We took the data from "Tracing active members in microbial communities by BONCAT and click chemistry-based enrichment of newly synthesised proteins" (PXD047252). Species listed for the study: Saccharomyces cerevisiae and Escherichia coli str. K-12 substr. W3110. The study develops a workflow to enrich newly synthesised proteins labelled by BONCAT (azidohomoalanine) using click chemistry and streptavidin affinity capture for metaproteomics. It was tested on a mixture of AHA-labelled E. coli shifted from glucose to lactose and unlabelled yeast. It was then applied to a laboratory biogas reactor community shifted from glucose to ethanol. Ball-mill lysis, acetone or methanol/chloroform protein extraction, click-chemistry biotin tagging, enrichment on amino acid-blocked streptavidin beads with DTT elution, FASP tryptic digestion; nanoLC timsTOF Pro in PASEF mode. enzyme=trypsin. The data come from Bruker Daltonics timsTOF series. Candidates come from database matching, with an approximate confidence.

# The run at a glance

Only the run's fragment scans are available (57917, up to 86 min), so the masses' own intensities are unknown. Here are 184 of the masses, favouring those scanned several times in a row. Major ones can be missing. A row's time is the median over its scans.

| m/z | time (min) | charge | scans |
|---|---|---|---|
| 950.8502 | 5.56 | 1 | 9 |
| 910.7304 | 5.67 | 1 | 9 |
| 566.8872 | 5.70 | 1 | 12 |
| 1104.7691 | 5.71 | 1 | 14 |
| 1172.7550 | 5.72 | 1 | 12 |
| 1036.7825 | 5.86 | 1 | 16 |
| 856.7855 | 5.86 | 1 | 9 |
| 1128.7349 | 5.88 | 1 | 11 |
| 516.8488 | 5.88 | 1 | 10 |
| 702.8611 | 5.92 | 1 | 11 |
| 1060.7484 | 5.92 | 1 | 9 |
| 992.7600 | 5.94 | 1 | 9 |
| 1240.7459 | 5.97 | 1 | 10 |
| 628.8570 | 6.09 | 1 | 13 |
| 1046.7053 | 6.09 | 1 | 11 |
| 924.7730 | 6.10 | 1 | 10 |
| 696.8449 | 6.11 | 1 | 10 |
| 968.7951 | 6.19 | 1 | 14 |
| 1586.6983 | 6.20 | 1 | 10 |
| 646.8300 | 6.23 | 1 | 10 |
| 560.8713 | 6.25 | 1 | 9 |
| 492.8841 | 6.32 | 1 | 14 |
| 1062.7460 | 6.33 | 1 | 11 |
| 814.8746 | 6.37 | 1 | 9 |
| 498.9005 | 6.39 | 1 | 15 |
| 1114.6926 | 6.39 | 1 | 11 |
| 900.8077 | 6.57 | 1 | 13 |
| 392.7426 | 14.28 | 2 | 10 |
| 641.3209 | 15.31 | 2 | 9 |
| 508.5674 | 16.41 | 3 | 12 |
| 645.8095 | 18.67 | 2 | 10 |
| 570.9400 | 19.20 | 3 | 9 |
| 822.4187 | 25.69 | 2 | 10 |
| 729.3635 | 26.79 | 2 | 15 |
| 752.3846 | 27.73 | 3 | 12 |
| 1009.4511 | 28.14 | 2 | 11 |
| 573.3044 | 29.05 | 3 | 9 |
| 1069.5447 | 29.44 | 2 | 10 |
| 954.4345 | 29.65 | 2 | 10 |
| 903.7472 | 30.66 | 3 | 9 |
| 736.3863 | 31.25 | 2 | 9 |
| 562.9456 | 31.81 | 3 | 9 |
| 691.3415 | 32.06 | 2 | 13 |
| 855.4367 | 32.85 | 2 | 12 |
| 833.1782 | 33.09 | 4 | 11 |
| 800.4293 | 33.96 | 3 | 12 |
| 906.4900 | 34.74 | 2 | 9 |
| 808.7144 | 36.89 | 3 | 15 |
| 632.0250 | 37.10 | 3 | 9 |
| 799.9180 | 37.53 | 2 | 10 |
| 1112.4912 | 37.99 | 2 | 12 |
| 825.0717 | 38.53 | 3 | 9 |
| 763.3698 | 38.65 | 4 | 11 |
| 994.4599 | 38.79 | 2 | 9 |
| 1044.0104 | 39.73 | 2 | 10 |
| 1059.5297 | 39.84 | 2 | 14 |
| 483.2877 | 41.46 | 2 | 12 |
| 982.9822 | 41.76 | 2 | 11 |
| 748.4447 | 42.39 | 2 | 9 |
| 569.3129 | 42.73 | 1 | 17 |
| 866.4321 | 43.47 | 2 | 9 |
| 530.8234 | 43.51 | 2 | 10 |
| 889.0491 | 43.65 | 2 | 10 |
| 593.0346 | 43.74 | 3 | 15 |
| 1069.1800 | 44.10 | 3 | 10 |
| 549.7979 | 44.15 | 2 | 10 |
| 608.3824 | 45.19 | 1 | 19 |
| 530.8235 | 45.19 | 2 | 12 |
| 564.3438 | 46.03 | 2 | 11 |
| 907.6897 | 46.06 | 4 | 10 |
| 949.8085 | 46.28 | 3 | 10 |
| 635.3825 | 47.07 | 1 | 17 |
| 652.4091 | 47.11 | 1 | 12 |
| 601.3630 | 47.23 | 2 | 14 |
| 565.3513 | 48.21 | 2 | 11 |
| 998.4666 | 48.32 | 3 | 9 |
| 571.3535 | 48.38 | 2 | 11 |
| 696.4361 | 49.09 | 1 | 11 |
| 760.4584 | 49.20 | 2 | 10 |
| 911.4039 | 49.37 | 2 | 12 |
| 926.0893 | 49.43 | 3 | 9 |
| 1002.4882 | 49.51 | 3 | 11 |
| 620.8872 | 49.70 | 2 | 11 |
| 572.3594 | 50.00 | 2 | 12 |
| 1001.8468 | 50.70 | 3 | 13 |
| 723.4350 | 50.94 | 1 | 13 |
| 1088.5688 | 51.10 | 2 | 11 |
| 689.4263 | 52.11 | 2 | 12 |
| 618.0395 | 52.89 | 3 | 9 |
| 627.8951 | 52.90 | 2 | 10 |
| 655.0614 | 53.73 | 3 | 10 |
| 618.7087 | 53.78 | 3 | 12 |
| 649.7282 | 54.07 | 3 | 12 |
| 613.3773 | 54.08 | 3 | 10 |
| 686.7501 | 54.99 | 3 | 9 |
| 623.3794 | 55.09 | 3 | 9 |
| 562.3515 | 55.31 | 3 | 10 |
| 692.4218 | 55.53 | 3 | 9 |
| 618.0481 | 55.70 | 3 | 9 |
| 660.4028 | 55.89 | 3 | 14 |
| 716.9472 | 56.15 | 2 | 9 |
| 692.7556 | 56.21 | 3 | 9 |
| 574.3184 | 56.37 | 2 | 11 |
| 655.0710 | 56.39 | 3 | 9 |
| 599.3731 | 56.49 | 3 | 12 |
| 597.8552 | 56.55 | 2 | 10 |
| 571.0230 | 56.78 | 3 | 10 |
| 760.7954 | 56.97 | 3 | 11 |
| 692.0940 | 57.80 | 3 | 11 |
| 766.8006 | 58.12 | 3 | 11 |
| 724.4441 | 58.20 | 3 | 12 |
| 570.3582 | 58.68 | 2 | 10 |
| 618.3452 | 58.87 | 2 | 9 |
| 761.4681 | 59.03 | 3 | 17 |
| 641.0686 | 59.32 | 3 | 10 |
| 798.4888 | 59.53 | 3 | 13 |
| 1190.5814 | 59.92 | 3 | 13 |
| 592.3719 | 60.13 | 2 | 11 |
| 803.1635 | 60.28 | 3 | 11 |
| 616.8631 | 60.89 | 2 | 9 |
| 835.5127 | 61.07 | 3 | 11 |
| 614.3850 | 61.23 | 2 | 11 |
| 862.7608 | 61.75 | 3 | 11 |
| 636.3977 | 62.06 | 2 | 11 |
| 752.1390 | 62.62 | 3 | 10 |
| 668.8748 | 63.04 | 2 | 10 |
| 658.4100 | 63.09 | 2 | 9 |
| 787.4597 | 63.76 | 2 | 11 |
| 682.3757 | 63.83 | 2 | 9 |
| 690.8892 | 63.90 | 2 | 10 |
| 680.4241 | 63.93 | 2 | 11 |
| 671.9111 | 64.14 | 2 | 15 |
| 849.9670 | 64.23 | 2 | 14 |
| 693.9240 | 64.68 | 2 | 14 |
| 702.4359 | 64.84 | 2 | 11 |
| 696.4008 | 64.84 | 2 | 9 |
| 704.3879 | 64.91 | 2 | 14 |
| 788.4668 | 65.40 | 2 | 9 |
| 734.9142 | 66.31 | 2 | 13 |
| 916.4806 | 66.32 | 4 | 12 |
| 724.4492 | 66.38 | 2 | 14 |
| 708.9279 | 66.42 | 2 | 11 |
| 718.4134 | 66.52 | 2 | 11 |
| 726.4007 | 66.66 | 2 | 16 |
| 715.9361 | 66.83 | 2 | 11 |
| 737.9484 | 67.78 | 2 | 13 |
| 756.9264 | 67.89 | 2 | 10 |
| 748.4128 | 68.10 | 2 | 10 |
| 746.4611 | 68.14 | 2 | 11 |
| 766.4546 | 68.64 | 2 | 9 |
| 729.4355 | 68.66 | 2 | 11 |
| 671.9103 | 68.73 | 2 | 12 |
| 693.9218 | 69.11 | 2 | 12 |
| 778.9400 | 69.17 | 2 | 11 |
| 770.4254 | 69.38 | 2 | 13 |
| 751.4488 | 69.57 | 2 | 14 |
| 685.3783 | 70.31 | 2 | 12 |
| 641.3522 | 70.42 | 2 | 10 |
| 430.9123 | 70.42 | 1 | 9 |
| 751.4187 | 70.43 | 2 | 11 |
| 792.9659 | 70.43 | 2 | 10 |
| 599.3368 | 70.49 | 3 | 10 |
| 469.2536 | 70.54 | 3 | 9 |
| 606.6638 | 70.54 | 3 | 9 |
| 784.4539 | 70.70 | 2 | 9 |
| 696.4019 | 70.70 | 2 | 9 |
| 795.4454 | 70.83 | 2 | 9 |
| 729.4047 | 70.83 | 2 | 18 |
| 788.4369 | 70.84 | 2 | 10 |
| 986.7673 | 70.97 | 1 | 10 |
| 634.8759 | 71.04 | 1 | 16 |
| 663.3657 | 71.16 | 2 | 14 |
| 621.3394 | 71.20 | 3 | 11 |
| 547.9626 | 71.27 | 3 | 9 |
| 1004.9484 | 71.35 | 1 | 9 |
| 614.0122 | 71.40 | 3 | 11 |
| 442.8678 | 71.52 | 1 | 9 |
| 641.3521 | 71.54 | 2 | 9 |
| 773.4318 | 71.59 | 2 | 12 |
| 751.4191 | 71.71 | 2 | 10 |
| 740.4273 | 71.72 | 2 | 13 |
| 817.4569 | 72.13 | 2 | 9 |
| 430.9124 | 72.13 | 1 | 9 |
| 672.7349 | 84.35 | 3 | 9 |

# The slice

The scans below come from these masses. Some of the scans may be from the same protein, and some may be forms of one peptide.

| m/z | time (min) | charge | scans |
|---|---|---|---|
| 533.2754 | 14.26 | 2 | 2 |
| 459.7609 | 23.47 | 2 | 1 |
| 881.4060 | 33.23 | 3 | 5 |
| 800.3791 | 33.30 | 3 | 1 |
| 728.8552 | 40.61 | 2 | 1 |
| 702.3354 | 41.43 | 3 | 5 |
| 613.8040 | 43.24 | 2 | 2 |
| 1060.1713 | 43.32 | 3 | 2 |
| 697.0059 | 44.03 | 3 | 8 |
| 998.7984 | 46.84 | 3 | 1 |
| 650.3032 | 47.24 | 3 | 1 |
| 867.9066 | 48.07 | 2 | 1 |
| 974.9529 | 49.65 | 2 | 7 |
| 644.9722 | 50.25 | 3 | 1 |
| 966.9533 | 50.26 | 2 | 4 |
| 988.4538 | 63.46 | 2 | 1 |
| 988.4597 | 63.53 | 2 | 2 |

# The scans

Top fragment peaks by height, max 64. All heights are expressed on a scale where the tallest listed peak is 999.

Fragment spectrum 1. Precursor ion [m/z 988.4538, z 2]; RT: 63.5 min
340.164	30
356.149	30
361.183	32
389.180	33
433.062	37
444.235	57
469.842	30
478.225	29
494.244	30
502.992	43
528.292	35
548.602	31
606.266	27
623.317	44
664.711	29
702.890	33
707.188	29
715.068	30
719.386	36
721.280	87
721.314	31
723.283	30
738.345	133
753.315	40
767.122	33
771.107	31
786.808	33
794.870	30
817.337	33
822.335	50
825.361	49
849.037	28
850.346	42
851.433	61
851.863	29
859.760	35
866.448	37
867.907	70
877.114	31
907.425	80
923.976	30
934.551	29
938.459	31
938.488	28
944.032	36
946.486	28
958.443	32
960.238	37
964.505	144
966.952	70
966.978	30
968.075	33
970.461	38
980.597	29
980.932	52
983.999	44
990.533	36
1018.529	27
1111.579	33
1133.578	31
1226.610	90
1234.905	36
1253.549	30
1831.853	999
Best match: (carb)-TPFMTEDFLLDTEFAR
How sure: 0.90
Matched peaks:
623.317	y5
738.345	y6
851.433	y7
964.505	y8
1111.579	y9
1226.610	y10
867.907	y14++
1831.853	y15
389.180	b3
721.314	y6-NH3
946.486	y8-H2O
907.425	y15-H2O++
361.183	a3

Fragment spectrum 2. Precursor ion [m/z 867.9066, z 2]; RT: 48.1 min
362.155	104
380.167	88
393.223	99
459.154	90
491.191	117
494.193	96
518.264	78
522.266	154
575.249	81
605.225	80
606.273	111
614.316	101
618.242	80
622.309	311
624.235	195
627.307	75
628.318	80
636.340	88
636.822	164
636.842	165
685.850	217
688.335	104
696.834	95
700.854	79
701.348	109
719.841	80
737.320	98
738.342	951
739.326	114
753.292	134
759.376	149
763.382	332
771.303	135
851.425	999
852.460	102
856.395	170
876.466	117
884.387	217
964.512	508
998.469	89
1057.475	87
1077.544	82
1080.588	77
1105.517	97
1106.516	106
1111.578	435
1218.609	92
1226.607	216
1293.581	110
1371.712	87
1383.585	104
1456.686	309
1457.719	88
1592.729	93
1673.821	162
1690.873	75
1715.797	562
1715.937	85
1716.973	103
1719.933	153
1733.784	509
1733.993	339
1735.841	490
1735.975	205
Relative to scan 1, this peptide measures about 241.09 Da lighter. The peaks in common include scan 1's y6, y7, y8, y9 and y10.
Best match: FMTEDFLLDTEFAR
How sure: 0.99
Matched peaks:
393.223	y3
522.266	y4
738.342	y6
851.425	y7
964.512	y8
1111.578	y9
1226.607	y10
1456.686	y12
380.167	b3
624.235	b5
771.303	b6
884.387	b7
719.841	y12-H2O++
362.155	b3-H2O
491.191	b4-H2O
753.292	b6-H2O
856.395	a7

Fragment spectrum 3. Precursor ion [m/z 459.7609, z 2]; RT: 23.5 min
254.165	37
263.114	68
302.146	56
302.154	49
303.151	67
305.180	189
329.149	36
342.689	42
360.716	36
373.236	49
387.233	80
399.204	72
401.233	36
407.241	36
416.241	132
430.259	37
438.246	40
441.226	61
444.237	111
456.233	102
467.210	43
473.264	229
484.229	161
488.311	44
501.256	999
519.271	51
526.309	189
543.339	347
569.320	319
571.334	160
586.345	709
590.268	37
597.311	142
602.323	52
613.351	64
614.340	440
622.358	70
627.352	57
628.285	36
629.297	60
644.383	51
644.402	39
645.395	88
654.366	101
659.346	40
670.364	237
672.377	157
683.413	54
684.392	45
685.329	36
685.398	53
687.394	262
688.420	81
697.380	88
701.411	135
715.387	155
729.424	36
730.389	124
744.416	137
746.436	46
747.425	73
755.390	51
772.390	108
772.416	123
Best match: (carb)-RPFGITGK
How sure: 0.85
Matched peaks:
305.180	y3
622.358	y6
444.237	b3
501.256	b4
614.340	b5
715.387	b6
772.416	b7
401.233	y4-NH3
701.411	y7-H2O
484.229	b4-NH3
597.311	b5-NH3
697.380	b6-H2O
755.390	b7-NH3
416.241	a3
473.264	a4
586.345	a5
687.394	a6
744.416	a7

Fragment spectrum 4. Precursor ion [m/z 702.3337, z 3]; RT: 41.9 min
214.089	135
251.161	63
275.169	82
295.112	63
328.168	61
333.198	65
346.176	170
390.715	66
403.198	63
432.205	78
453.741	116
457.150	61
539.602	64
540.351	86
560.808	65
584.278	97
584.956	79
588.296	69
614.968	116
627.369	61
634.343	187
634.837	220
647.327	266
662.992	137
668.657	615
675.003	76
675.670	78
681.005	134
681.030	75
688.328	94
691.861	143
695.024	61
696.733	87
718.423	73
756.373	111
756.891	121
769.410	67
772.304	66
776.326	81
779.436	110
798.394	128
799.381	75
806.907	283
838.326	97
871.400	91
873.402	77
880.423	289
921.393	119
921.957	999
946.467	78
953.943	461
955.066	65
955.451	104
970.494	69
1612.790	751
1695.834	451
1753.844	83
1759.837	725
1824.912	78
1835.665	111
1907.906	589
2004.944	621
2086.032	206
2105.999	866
Best match: TPFM(ox)TEDFLLDTEFARR
How sure: 0.99
Matched peaks:
275.169	y4++
560.808	y9++
634.343	y10++
691.861	y11++
756.373	y12++
1612.790	y13
806.907	y13++
1759.837	y14
880.423	y14++
953.943	y15++
668.657	y16+++
346.176	b3
838.326	b7
798.394	y13-NH3++
1695.834	y14-CH4SO
871.400	y14-H2O++
921.957	y15-CH4SO++
328.168	b3-H2O
921.393	b8-CH4SO
681.005	prec-CH4SO+++

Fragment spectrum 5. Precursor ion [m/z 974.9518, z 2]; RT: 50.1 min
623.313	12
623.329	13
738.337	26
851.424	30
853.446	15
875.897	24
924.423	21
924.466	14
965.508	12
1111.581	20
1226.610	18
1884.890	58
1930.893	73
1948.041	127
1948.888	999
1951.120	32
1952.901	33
Compared with scan 1, this peptide measures about 27.00 Da lighter. The peaks in common include scan 1's y5, y6, y7, y9 and y10.
Best match: TPFM(ox)TEDFLLDTEFAR
How sure: 0.90
Matched peaks:
623.313	y5
738.337	y6
851.424	y7
1111.581	y9
1226.610	y10
875.897	y14++
924.423	y15++
1948.888	prec

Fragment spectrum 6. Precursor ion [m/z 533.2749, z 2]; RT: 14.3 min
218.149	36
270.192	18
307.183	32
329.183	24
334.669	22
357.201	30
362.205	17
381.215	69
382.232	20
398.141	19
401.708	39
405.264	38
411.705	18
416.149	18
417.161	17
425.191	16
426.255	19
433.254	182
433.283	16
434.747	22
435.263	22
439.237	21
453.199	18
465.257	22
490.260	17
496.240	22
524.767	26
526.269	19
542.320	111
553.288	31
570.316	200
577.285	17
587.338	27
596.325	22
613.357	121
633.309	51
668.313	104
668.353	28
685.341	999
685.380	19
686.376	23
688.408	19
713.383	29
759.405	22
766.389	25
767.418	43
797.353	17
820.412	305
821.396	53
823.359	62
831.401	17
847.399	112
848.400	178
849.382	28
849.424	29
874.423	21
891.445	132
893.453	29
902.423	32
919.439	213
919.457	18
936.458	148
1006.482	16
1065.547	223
Best match: RLYHDYAK
How sure: 0.99
Matched peaks:
218.149	y2
381.215	y3
496.240	y4
633.309	y5
270.192	b2
433.254	b3
570.316	b4
685.341	b5
848.400	b6
919.439	b7
891.445	y7-H2O
553.288	b4-NH3
668.313	b5-NH3
902.423	b7-NH3
405.264	a3
542.320	a4
820.412	a6
524.767	prec-NH3++
1065.547	prec

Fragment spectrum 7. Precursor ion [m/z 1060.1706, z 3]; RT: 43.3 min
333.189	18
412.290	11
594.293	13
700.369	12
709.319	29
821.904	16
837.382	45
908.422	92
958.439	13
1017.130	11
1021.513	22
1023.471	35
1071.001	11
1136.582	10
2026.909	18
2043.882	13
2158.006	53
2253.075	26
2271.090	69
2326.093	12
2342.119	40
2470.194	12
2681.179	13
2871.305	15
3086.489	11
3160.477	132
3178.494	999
Best match: GKLLSPSTADEIWNEC(cam)NELLAQDNFSAR
How sure: 0.90
Matched peaks:
333.189	y3
594.293	y5
709.319	y6
837.382	y7
908.422	y8
1021.513	y9
412.290	b4
958.439	b17++
2158.006	b19
2271.090	b20
2342.119	b21
2470.194	b22
2026.909	b18-H2O
1071.001	b19-NH3++
2253.075	b20-H2O
3178.494	prec

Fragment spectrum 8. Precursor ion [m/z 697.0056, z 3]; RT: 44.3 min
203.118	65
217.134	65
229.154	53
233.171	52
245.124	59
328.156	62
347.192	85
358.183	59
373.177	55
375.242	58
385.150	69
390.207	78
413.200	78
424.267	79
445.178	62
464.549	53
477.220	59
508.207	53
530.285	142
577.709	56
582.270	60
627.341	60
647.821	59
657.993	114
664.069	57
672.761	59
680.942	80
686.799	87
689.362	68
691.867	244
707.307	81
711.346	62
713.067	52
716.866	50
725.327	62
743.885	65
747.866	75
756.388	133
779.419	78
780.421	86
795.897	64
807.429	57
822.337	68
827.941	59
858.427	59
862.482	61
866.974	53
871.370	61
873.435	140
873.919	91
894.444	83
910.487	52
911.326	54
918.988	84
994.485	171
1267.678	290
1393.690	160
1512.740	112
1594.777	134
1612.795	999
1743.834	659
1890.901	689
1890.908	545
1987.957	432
Relative to scan 4, this peptide measures about 15.98 Da lighter. The peaks in common include scan 4's y11++, y12++ and y13. Shifted by that mass: that scan's b7 to 822.337, y14 to 1743.834.
Best match: TPFMTEDFLLDTEFARR
How sure: 0.99
Matched peaks:
779.419	y6
390.207	y6++
894.444	y7
1267.678	y10
691.867	y11++
756.388	y12++
1612.795	y13
1743.834	y14
1890.908	y15
1987.957	y16
994.485	y16++
477.220	b4
707.307	b6
822.337	b7
747.866	y12-NH3++
1594.777	y13-H2O

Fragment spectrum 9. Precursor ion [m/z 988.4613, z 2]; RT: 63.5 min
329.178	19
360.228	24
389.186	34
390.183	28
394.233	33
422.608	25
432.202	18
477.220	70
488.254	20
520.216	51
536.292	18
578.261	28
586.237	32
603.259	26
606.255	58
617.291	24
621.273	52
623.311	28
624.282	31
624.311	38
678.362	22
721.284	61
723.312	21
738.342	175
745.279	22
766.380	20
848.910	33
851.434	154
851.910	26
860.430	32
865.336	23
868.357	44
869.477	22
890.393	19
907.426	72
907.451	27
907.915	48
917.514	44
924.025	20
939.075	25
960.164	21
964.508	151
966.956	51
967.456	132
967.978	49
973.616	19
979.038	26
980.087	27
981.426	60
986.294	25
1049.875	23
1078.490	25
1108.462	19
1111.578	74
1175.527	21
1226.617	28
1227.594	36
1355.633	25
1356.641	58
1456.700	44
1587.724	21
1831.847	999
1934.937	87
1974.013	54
Same precursor as scan 1 and at about the same time. The peaks in common include that scan's b3, y5, y6, y7, y8, y9, y10 and y15.
Best match: (carb)-TPFMTEDFLLDTEFAR
How sure: 0.90
Matched peaks:
623.311	y5
738.342	y6
851.434	y7
964.508	y8
1111.578	y9
1226.617	y10
1355.633	y11
1456.700	y12
1587.724	y13
1831.847	y15
389.186	b3
520.216	b4
621.273	b5
865.336	b7
907.426	y15-H2O++
907.915	y15-NH3++
603.259	b5-H2O
606.255	PFMTE internal
721.284	PFMTED internal

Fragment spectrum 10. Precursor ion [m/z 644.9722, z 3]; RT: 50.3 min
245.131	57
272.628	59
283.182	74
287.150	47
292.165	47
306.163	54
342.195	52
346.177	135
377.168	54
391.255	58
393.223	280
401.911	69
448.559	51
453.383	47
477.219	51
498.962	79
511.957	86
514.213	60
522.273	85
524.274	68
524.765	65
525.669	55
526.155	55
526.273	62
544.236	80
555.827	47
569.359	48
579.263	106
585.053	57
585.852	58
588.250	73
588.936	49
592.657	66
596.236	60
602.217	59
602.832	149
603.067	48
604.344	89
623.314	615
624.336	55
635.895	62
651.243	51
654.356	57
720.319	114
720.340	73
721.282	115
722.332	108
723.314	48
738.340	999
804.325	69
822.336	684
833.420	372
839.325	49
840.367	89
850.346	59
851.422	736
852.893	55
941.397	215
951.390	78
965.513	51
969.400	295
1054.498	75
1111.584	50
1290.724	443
Against scan 5, the neutral mass is about 15.99 Da lighter. The peaks in common include that scan's y5, y6, y7 and y9.
Best match: TPFMTEDFLLDTEFAR
How sure: 0.99
Matched peaks:
393.223	y3
522.273	y4
623.314	y5
738.340	y6
851.422	y7
1111.584	y9
346.177	b3
477.219	b4
822.336	b7
969.400	b8
720.340	y6-H2O
833.420	y7-H2O
804.325	b7-H2O
951.390	b8-H2O
721.282	PFMTED internal

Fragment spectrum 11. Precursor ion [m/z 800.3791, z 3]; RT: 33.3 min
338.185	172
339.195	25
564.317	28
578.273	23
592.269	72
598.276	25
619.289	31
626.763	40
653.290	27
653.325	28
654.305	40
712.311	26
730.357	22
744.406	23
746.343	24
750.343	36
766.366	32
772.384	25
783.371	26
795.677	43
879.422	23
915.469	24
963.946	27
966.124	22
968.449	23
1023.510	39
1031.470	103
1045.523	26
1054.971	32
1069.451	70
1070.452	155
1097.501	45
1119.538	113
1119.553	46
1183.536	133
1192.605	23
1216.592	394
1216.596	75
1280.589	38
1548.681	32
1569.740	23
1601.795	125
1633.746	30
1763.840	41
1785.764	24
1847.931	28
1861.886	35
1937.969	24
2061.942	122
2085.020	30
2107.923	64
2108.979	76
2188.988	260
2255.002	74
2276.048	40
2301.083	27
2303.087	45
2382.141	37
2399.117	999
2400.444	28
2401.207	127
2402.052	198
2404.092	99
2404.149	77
Best match: PIFDYHC(cam)HLPPQQIAEDYR
How sure: 0.99
Matched peaks:
338.185	y2
653.290	y5
766.366	y6
1119.538	y9
1216.596	y10
1763.840	y14
963.946	y15++
2188.988	y17
1070.452	b8
1183.536	b9
592.269	b9++
1280.589	b10
1633.746	b13
2061.942	b17
1031.470	b17++
2399.117	prec
564.317	PPQQI internal

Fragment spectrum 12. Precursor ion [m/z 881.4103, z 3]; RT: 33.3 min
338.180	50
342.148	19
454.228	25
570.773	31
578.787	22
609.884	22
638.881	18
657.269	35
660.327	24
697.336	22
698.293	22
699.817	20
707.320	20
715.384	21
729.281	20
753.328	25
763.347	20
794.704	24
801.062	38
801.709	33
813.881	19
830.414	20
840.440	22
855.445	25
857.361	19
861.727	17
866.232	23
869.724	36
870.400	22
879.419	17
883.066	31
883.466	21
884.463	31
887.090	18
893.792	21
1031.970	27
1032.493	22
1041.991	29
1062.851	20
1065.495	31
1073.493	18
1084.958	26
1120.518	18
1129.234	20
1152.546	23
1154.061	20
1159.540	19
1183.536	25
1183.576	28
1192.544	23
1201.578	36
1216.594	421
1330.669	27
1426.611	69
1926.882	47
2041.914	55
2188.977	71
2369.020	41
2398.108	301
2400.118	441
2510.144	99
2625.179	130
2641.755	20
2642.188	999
Against scan 11, the neutral mass is about 243.09 Da heavier. Shared peaks include scan 11's y2, y10 and y17. Shifted by that mass: scan 11's b9 to 1426.611 (b11 here).
Best match: DQPIFDYHC(cam)HLPPQQIAEDYR
How sure: 0.90
Matched peaks:
338.180	y2
1216.594	y10
813.881	y13++
1926.882	y15
2041.914	y16
2188.977	y17
454.228	b4
657.269	b10++
1426.611	b11
2510.144	y20-NH3
753.328	b12-H2O++
2642.188	prec

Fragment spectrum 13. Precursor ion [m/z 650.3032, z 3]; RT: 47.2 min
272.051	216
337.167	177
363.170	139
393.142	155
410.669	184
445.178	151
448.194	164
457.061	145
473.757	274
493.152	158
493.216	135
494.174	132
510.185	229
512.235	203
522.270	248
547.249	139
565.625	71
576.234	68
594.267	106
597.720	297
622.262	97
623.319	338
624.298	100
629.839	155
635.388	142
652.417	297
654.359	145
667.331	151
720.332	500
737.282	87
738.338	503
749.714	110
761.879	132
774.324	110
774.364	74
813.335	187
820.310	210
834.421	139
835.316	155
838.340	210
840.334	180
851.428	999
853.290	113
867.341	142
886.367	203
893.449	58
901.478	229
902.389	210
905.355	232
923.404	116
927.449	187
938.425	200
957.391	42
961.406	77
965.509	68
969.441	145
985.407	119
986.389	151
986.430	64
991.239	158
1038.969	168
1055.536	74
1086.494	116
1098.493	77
Same neutral mass as scan 5, at another charge, but 3 min earlier. Shared peaks include scan 5's y5, y6 and y7.
Best match: TPFM(ox)TEDFLLDTEFAR
How sure: 0.99
Matched peaks:
522.270	y4
623.319	y5
738.338	y6
851.428	y7
493.216	b4
594.267	b5
838.340	b7
985.407	b8
1098.493	b9
720.332	y6-H2O
834.421	y7-NH3
473.757	y8-H2O++
820.310	b7-H2O
622.262	PFM(ox)TE internal

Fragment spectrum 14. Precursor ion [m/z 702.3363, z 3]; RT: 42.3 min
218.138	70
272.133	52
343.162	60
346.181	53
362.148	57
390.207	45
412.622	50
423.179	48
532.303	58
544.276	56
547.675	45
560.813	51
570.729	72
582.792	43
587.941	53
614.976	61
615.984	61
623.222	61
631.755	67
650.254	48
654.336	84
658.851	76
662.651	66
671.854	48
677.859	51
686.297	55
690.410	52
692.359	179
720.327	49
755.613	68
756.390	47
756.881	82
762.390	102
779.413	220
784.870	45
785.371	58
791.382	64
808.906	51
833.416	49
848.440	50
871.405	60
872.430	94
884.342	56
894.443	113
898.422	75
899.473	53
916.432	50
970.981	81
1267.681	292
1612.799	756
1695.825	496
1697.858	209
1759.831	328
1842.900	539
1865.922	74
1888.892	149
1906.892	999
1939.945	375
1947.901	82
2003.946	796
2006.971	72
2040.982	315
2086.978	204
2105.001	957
Same precursor as scan 4 and at about the same time. Recurring here: that scan's b3, y9++, y12++, y13 and y14.
Best match: TPFM(ox)TEDFLLDTEFARR
How sure: 0.99
Matched peaks:
779.413	y6
390.207	y6++
894.443	y7
560.813	y9++
1267.681	y10
756.390	y12++
1612.799	y13
1759.831	y14
1906.892	y15
2003.946	y16
346.181	b3
532.303	y4-NH3
762.390	y6-NH3
1695.825	y14-CH4SO
871.405	y14-H2O++
1842.900	y15-CH4SO
1888.892	y15-H2O
1939.945	y16-CH4SO
2105.001	prec

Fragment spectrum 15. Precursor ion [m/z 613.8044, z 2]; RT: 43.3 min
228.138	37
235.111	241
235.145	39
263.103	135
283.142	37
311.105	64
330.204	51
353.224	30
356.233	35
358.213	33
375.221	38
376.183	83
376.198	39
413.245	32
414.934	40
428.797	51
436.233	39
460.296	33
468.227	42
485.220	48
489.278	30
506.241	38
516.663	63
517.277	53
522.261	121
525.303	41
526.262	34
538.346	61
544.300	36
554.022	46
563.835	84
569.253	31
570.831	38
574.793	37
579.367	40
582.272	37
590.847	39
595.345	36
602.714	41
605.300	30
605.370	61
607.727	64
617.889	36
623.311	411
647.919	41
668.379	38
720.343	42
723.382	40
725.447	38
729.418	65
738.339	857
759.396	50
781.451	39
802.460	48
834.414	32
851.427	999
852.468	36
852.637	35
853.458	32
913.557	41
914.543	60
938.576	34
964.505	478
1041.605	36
Relative to scan 2, this peptide measures about 508.20 Da lighter. Recurring here: that scan's y4, y6, y7 and y8. Moved by the same mass: scan 2's b6 to 263.103 (b2 here), b7 to 376.183 (b3 here).
Best match: DFLLDTEFAR
How sure: 0.99
Matched peaks:
522.261	y4
623.311	y5
738.339	y6
851.427	y7
964.505	y8
263.103	b2
376.183	b3
489.278	b4
376.198	y3-NH3
720.343	y6-H2O
834.414	y7-NH3
235.111	a2
605.300	prec-NH3++

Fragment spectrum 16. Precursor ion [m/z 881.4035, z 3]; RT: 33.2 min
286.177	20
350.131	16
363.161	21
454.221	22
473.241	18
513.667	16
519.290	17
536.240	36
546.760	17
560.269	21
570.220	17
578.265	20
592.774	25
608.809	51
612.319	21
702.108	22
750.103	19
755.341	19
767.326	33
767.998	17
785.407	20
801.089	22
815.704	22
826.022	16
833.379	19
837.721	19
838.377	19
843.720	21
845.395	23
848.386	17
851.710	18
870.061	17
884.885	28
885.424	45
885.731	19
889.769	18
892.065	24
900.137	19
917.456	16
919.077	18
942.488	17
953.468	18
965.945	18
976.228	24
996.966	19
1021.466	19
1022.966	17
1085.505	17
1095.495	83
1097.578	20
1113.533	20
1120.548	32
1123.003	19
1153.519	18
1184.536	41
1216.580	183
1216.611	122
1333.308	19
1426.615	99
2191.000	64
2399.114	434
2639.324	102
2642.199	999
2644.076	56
Best match: DQPIFDYHC(cam)HLPPQQIAEDYR
How sure: 0.90
Matched peaks:
560.269	y9++
1216.611	y10
608.809	y10++
1021.466	y16++
2399.114	y19
1426.615	b11
1095.495	b18++
2642.199	prec
473.241	PIFD internal

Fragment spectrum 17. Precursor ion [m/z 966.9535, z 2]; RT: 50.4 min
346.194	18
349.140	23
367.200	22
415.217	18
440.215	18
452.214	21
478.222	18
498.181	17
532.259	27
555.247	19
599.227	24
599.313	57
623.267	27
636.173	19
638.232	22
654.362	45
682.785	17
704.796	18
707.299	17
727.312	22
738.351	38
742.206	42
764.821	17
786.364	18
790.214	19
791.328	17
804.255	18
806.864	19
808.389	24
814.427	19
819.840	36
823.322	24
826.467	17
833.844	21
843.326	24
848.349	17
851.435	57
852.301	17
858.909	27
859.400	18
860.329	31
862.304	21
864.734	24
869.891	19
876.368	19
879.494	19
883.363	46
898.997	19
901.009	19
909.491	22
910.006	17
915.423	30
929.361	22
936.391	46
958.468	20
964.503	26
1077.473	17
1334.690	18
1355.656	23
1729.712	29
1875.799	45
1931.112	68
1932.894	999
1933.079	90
Relative to scan 1, this peptide measures about 43.00 Da lighter. Shared peaks include scan 1's y6, y7 and y8.
Best match: TPFMTEDFLLDTEFAR
How sure: 0.90
Matched peaks:
738.351	y6
851.435	y7
964.503	y8
1355.656	y11
707.299	b6
858.909	y14-H2O++
859.400	y14-NH3++

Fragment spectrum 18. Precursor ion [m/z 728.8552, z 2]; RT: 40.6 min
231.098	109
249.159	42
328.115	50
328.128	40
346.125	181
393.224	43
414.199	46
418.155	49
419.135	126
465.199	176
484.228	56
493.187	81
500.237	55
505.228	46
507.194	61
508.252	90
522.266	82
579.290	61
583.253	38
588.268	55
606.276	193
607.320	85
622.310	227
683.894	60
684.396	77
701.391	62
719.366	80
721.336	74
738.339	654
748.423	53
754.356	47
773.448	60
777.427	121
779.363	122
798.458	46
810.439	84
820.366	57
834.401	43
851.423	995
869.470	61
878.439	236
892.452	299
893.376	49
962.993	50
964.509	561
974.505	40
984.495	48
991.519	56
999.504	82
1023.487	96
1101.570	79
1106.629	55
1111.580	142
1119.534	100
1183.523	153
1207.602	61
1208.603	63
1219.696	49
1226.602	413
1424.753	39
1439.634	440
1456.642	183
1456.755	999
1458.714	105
Against scan 15, this peptide measures about 230.10 Da heavier. Shared peaks include scan 15's y4, y6, y7 and y8. Shifted by that mass: scan 15's b3 to 606.276 (b5 here), b4 to 719.366 (b6 here).
Best match: TEDFLLDTEFAR
How sure: 0.90
Matched peaks:
393.224	y3
522.266	y4
738.339	y6
851.423	y7
964.509	y8
1111.580	y9
1226.602	y10
231.098	b2
346.125	b3
493.187	b4
606.276	b5
719.366	b6
1208.603	y10-H2O
328.115	b3-H2O
588.268	b5-H2O
465.199	a4
505.228	EDFL internal

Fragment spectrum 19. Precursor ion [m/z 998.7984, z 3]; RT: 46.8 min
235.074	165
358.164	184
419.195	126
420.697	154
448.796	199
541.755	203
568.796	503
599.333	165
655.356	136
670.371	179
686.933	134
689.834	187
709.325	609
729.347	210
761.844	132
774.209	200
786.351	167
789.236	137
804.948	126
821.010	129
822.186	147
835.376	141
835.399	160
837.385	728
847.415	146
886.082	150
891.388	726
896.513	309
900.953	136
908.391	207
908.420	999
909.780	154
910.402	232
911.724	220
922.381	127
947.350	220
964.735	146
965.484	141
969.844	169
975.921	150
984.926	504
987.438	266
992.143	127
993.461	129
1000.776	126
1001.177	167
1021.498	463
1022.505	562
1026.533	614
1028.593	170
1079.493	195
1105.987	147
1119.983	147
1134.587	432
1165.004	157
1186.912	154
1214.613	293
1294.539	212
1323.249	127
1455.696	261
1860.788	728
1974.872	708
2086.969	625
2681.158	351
Best match: LLSPSTADEIWN(deam)EC(cam)NELLAQDNFSAR
How sure: 0.45
Alternative assignments: LLSPSTADEIWNEC(cam)N(deam)ELLAQDNFSAR [0.20]; LLSPSTADEIWNEC(cam)NELLAQDNFSAR with an M+1 precursor [0.15]
Matched peaks under the best match:
709.325	y6
837.385	y7
419.195	y7++
908.420	y8
1021.498	y9
1134.587	y10
891.388	y15++
2681.158	y23
599.333	b6
670.371	b7
1860.788	b16
2086.969	b18
975.921	y16-NH3++
1022.505	y9 iso1

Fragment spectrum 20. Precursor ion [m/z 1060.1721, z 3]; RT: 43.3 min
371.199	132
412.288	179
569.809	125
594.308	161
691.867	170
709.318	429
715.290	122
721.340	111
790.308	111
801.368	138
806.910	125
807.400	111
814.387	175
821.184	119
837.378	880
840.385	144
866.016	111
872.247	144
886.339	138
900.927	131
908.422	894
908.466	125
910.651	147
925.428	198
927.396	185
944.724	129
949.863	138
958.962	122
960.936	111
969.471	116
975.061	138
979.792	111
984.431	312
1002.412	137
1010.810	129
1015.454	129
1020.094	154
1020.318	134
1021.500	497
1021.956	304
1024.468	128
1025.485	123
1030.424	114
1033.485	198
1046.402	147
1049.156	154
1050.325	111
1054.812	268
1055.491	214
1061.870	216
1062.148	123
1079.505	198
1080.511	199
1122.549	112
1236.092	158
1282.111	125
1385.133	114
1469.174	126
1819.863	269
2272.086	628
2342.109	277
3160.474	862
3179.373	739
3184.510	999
Same precursor as scan 7 and at about the same time. Shared peaks include that scan's b4, b21, y6, y7, y8 and y9.
Best match: GKLLSPSTADEIWNEC(cam)NELLAQDNFSAR
How sure: 0.60
Matched peaks:
709.318	y6
837.378	y7
908.422	y8
1021.500	y9
412.288	b4
1079.505	b19++
2342.109	b21

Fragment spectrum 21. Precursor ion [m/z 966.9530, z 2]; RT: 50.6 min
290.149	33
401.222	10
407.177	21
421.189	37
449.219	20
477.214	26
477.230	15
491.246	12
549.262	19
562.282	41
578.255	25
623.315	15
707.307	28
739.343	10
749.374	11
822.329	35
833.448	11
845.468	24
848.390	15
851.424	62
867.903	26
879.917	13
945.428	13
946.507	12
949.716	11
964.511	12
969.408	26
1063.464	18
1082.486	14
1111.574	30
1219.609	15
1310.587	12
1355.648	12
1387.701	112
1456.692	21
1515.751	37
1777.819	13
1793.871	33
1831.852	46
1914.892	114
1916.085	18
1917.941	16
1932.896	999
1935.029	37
The same precursor as scan 17 and at about the same time. The peaks in common include that scan's b6, y7, y8 and y11.
Best match: TPFMTEDFLLDTEFAR
How sure: 0.99
Matched peaks:
623.315	y5
851.424	y7
964.511	y8
1111.574	y9
1355.648	y11
1456.692	y12
867.903	y14++
1831.852	y15
477.214	b4
578.255	b5
707.307	b6
822.329	b7
969.408	b8
1082.486	b9
1310.587	b11
946.507	y8-H2O
449.219	a4
1932.896	prec

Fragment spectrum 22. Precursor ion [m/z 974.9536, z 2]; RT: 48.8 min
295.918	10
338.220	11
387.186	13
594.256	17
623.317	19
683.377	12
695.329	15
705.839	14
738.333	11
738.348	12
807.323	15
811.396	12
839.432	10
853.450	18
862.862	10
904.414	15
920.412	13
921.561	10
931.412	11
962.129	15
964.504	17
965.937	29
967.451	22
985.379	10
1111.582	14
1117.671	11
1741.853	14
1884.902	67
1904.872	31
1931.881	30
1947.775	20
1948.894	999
The same precursor as scan 5. Recurring here: scan 5's y5, y6 and y9.
Best match: TPFM(ox)TEDFLLDTEFAR
How sure: 0.90
Matched peaks:
623.317	y5
738.348	y6
964.504	y8
1111.582	y9
594.256	b5
985.379	b8
965.937	prec-H2O++
1948.894	prec

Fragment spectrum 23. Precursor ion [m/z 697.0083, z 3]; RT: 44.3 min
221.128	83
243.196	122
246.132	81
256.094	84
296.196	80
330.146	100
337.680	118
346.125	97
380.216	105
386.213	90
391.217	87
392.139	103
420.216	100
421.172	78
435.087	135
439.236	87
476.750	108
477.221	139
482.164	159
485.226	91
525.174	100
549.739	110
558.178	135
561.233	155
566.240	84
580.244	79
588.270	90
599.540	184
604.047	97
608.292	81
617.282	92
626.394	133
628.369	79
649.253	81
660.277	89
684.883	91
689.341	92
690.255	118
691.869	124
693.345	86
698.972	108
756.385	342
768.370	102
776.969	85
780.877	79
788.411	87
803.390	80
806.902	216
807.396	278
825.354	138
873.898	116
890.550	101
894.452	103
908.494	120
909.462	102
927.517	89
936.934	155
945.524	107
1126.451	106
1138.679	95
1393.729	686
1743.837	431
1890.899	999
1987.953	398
Same precursor as scan 8 and at about the same time. The peaks in common include that scan's b4, y7, y11++, y12++, y14, y15 and y16.
Best match: TPFMTEDFLLDTEFARR
How sure: 0.90
Matched peaks:
894.452	y7
691.869	y11++
756.385	y12++
806.902	y13++
1743.837	y14
1890.899	y15
1987.953	y16
477.221	b4
936.934	y15-H2O++
346.125	TED internal
807.396	y13++ iso1

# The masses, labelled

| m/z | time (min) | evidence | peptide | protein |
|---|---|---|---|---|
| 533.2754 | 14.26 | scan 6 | RLYHDYAK | uxaC |
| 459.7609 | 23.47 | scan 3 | (carb)-RPFGITGK | uxaC |
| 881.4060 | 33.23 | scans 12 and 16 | DQPIFDYHC(cam)HLPPQQIAEDYR | uxaC |
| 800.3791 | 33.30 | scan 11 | PIFDYHC(cam)HLPPQQIAEDYR | uxaC |
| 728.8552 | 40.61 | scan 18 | TEDFLLDTEFAR | uxaC |
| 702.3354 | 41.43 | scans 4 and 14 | TPFM(ox)TEDFLLDTEFARR | uxaC |
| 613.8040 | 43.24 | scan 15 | DFLLDTEFAR | uxaC |
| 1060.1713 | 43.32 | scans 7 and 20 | GKLLSPSTADEIWNEC(cam)NELLAQDNFSAR | uxaC |
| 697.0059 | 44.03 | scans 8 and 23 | TPFMTEDFLLDTEFARR | uxaC |
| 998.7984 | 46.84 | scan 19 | LLSPSTADEIWN(deam)EC(cam)NELLAQDNFSAR (only a guess) | uxaC, if the peptide is right |
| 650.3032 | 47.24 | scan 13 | TPFM(ox)TEDFLLDTEFAR | uxaC |
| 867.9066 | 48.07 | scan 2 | FMTEDFLLDTEFAR | uxaC |
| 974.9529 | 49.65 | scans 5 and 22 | TPFM(ox)TEDFLLDTEFAR | uxaC |
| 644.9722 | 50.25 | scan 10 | TPFMTEDFLLDTEFAR | uxaC |
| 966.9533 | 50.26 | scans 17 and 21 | TPFMTEDFLLDTEFAR | uxaC |
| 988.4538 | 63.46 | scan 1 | (carb)-TPFMTEDFLLDTEFAR | uxaC |
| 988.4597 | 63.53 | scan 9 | (carb)-TPFMTEDFLLDTEFAR | uxaC |

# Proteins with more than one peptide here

- Scans 1, 2, 3, 4, 5, 6, 7, 8, 9, 10, 11, 12, 13, 14, 15, 16, 17, 18, 21, 22 and 23: 10 peptides of Uronate isomerase (uxaC, P0A8G3). These scans cover residues 2-46 and 110-143 of its 470 residues. Scans 19 and 20 may belong here too.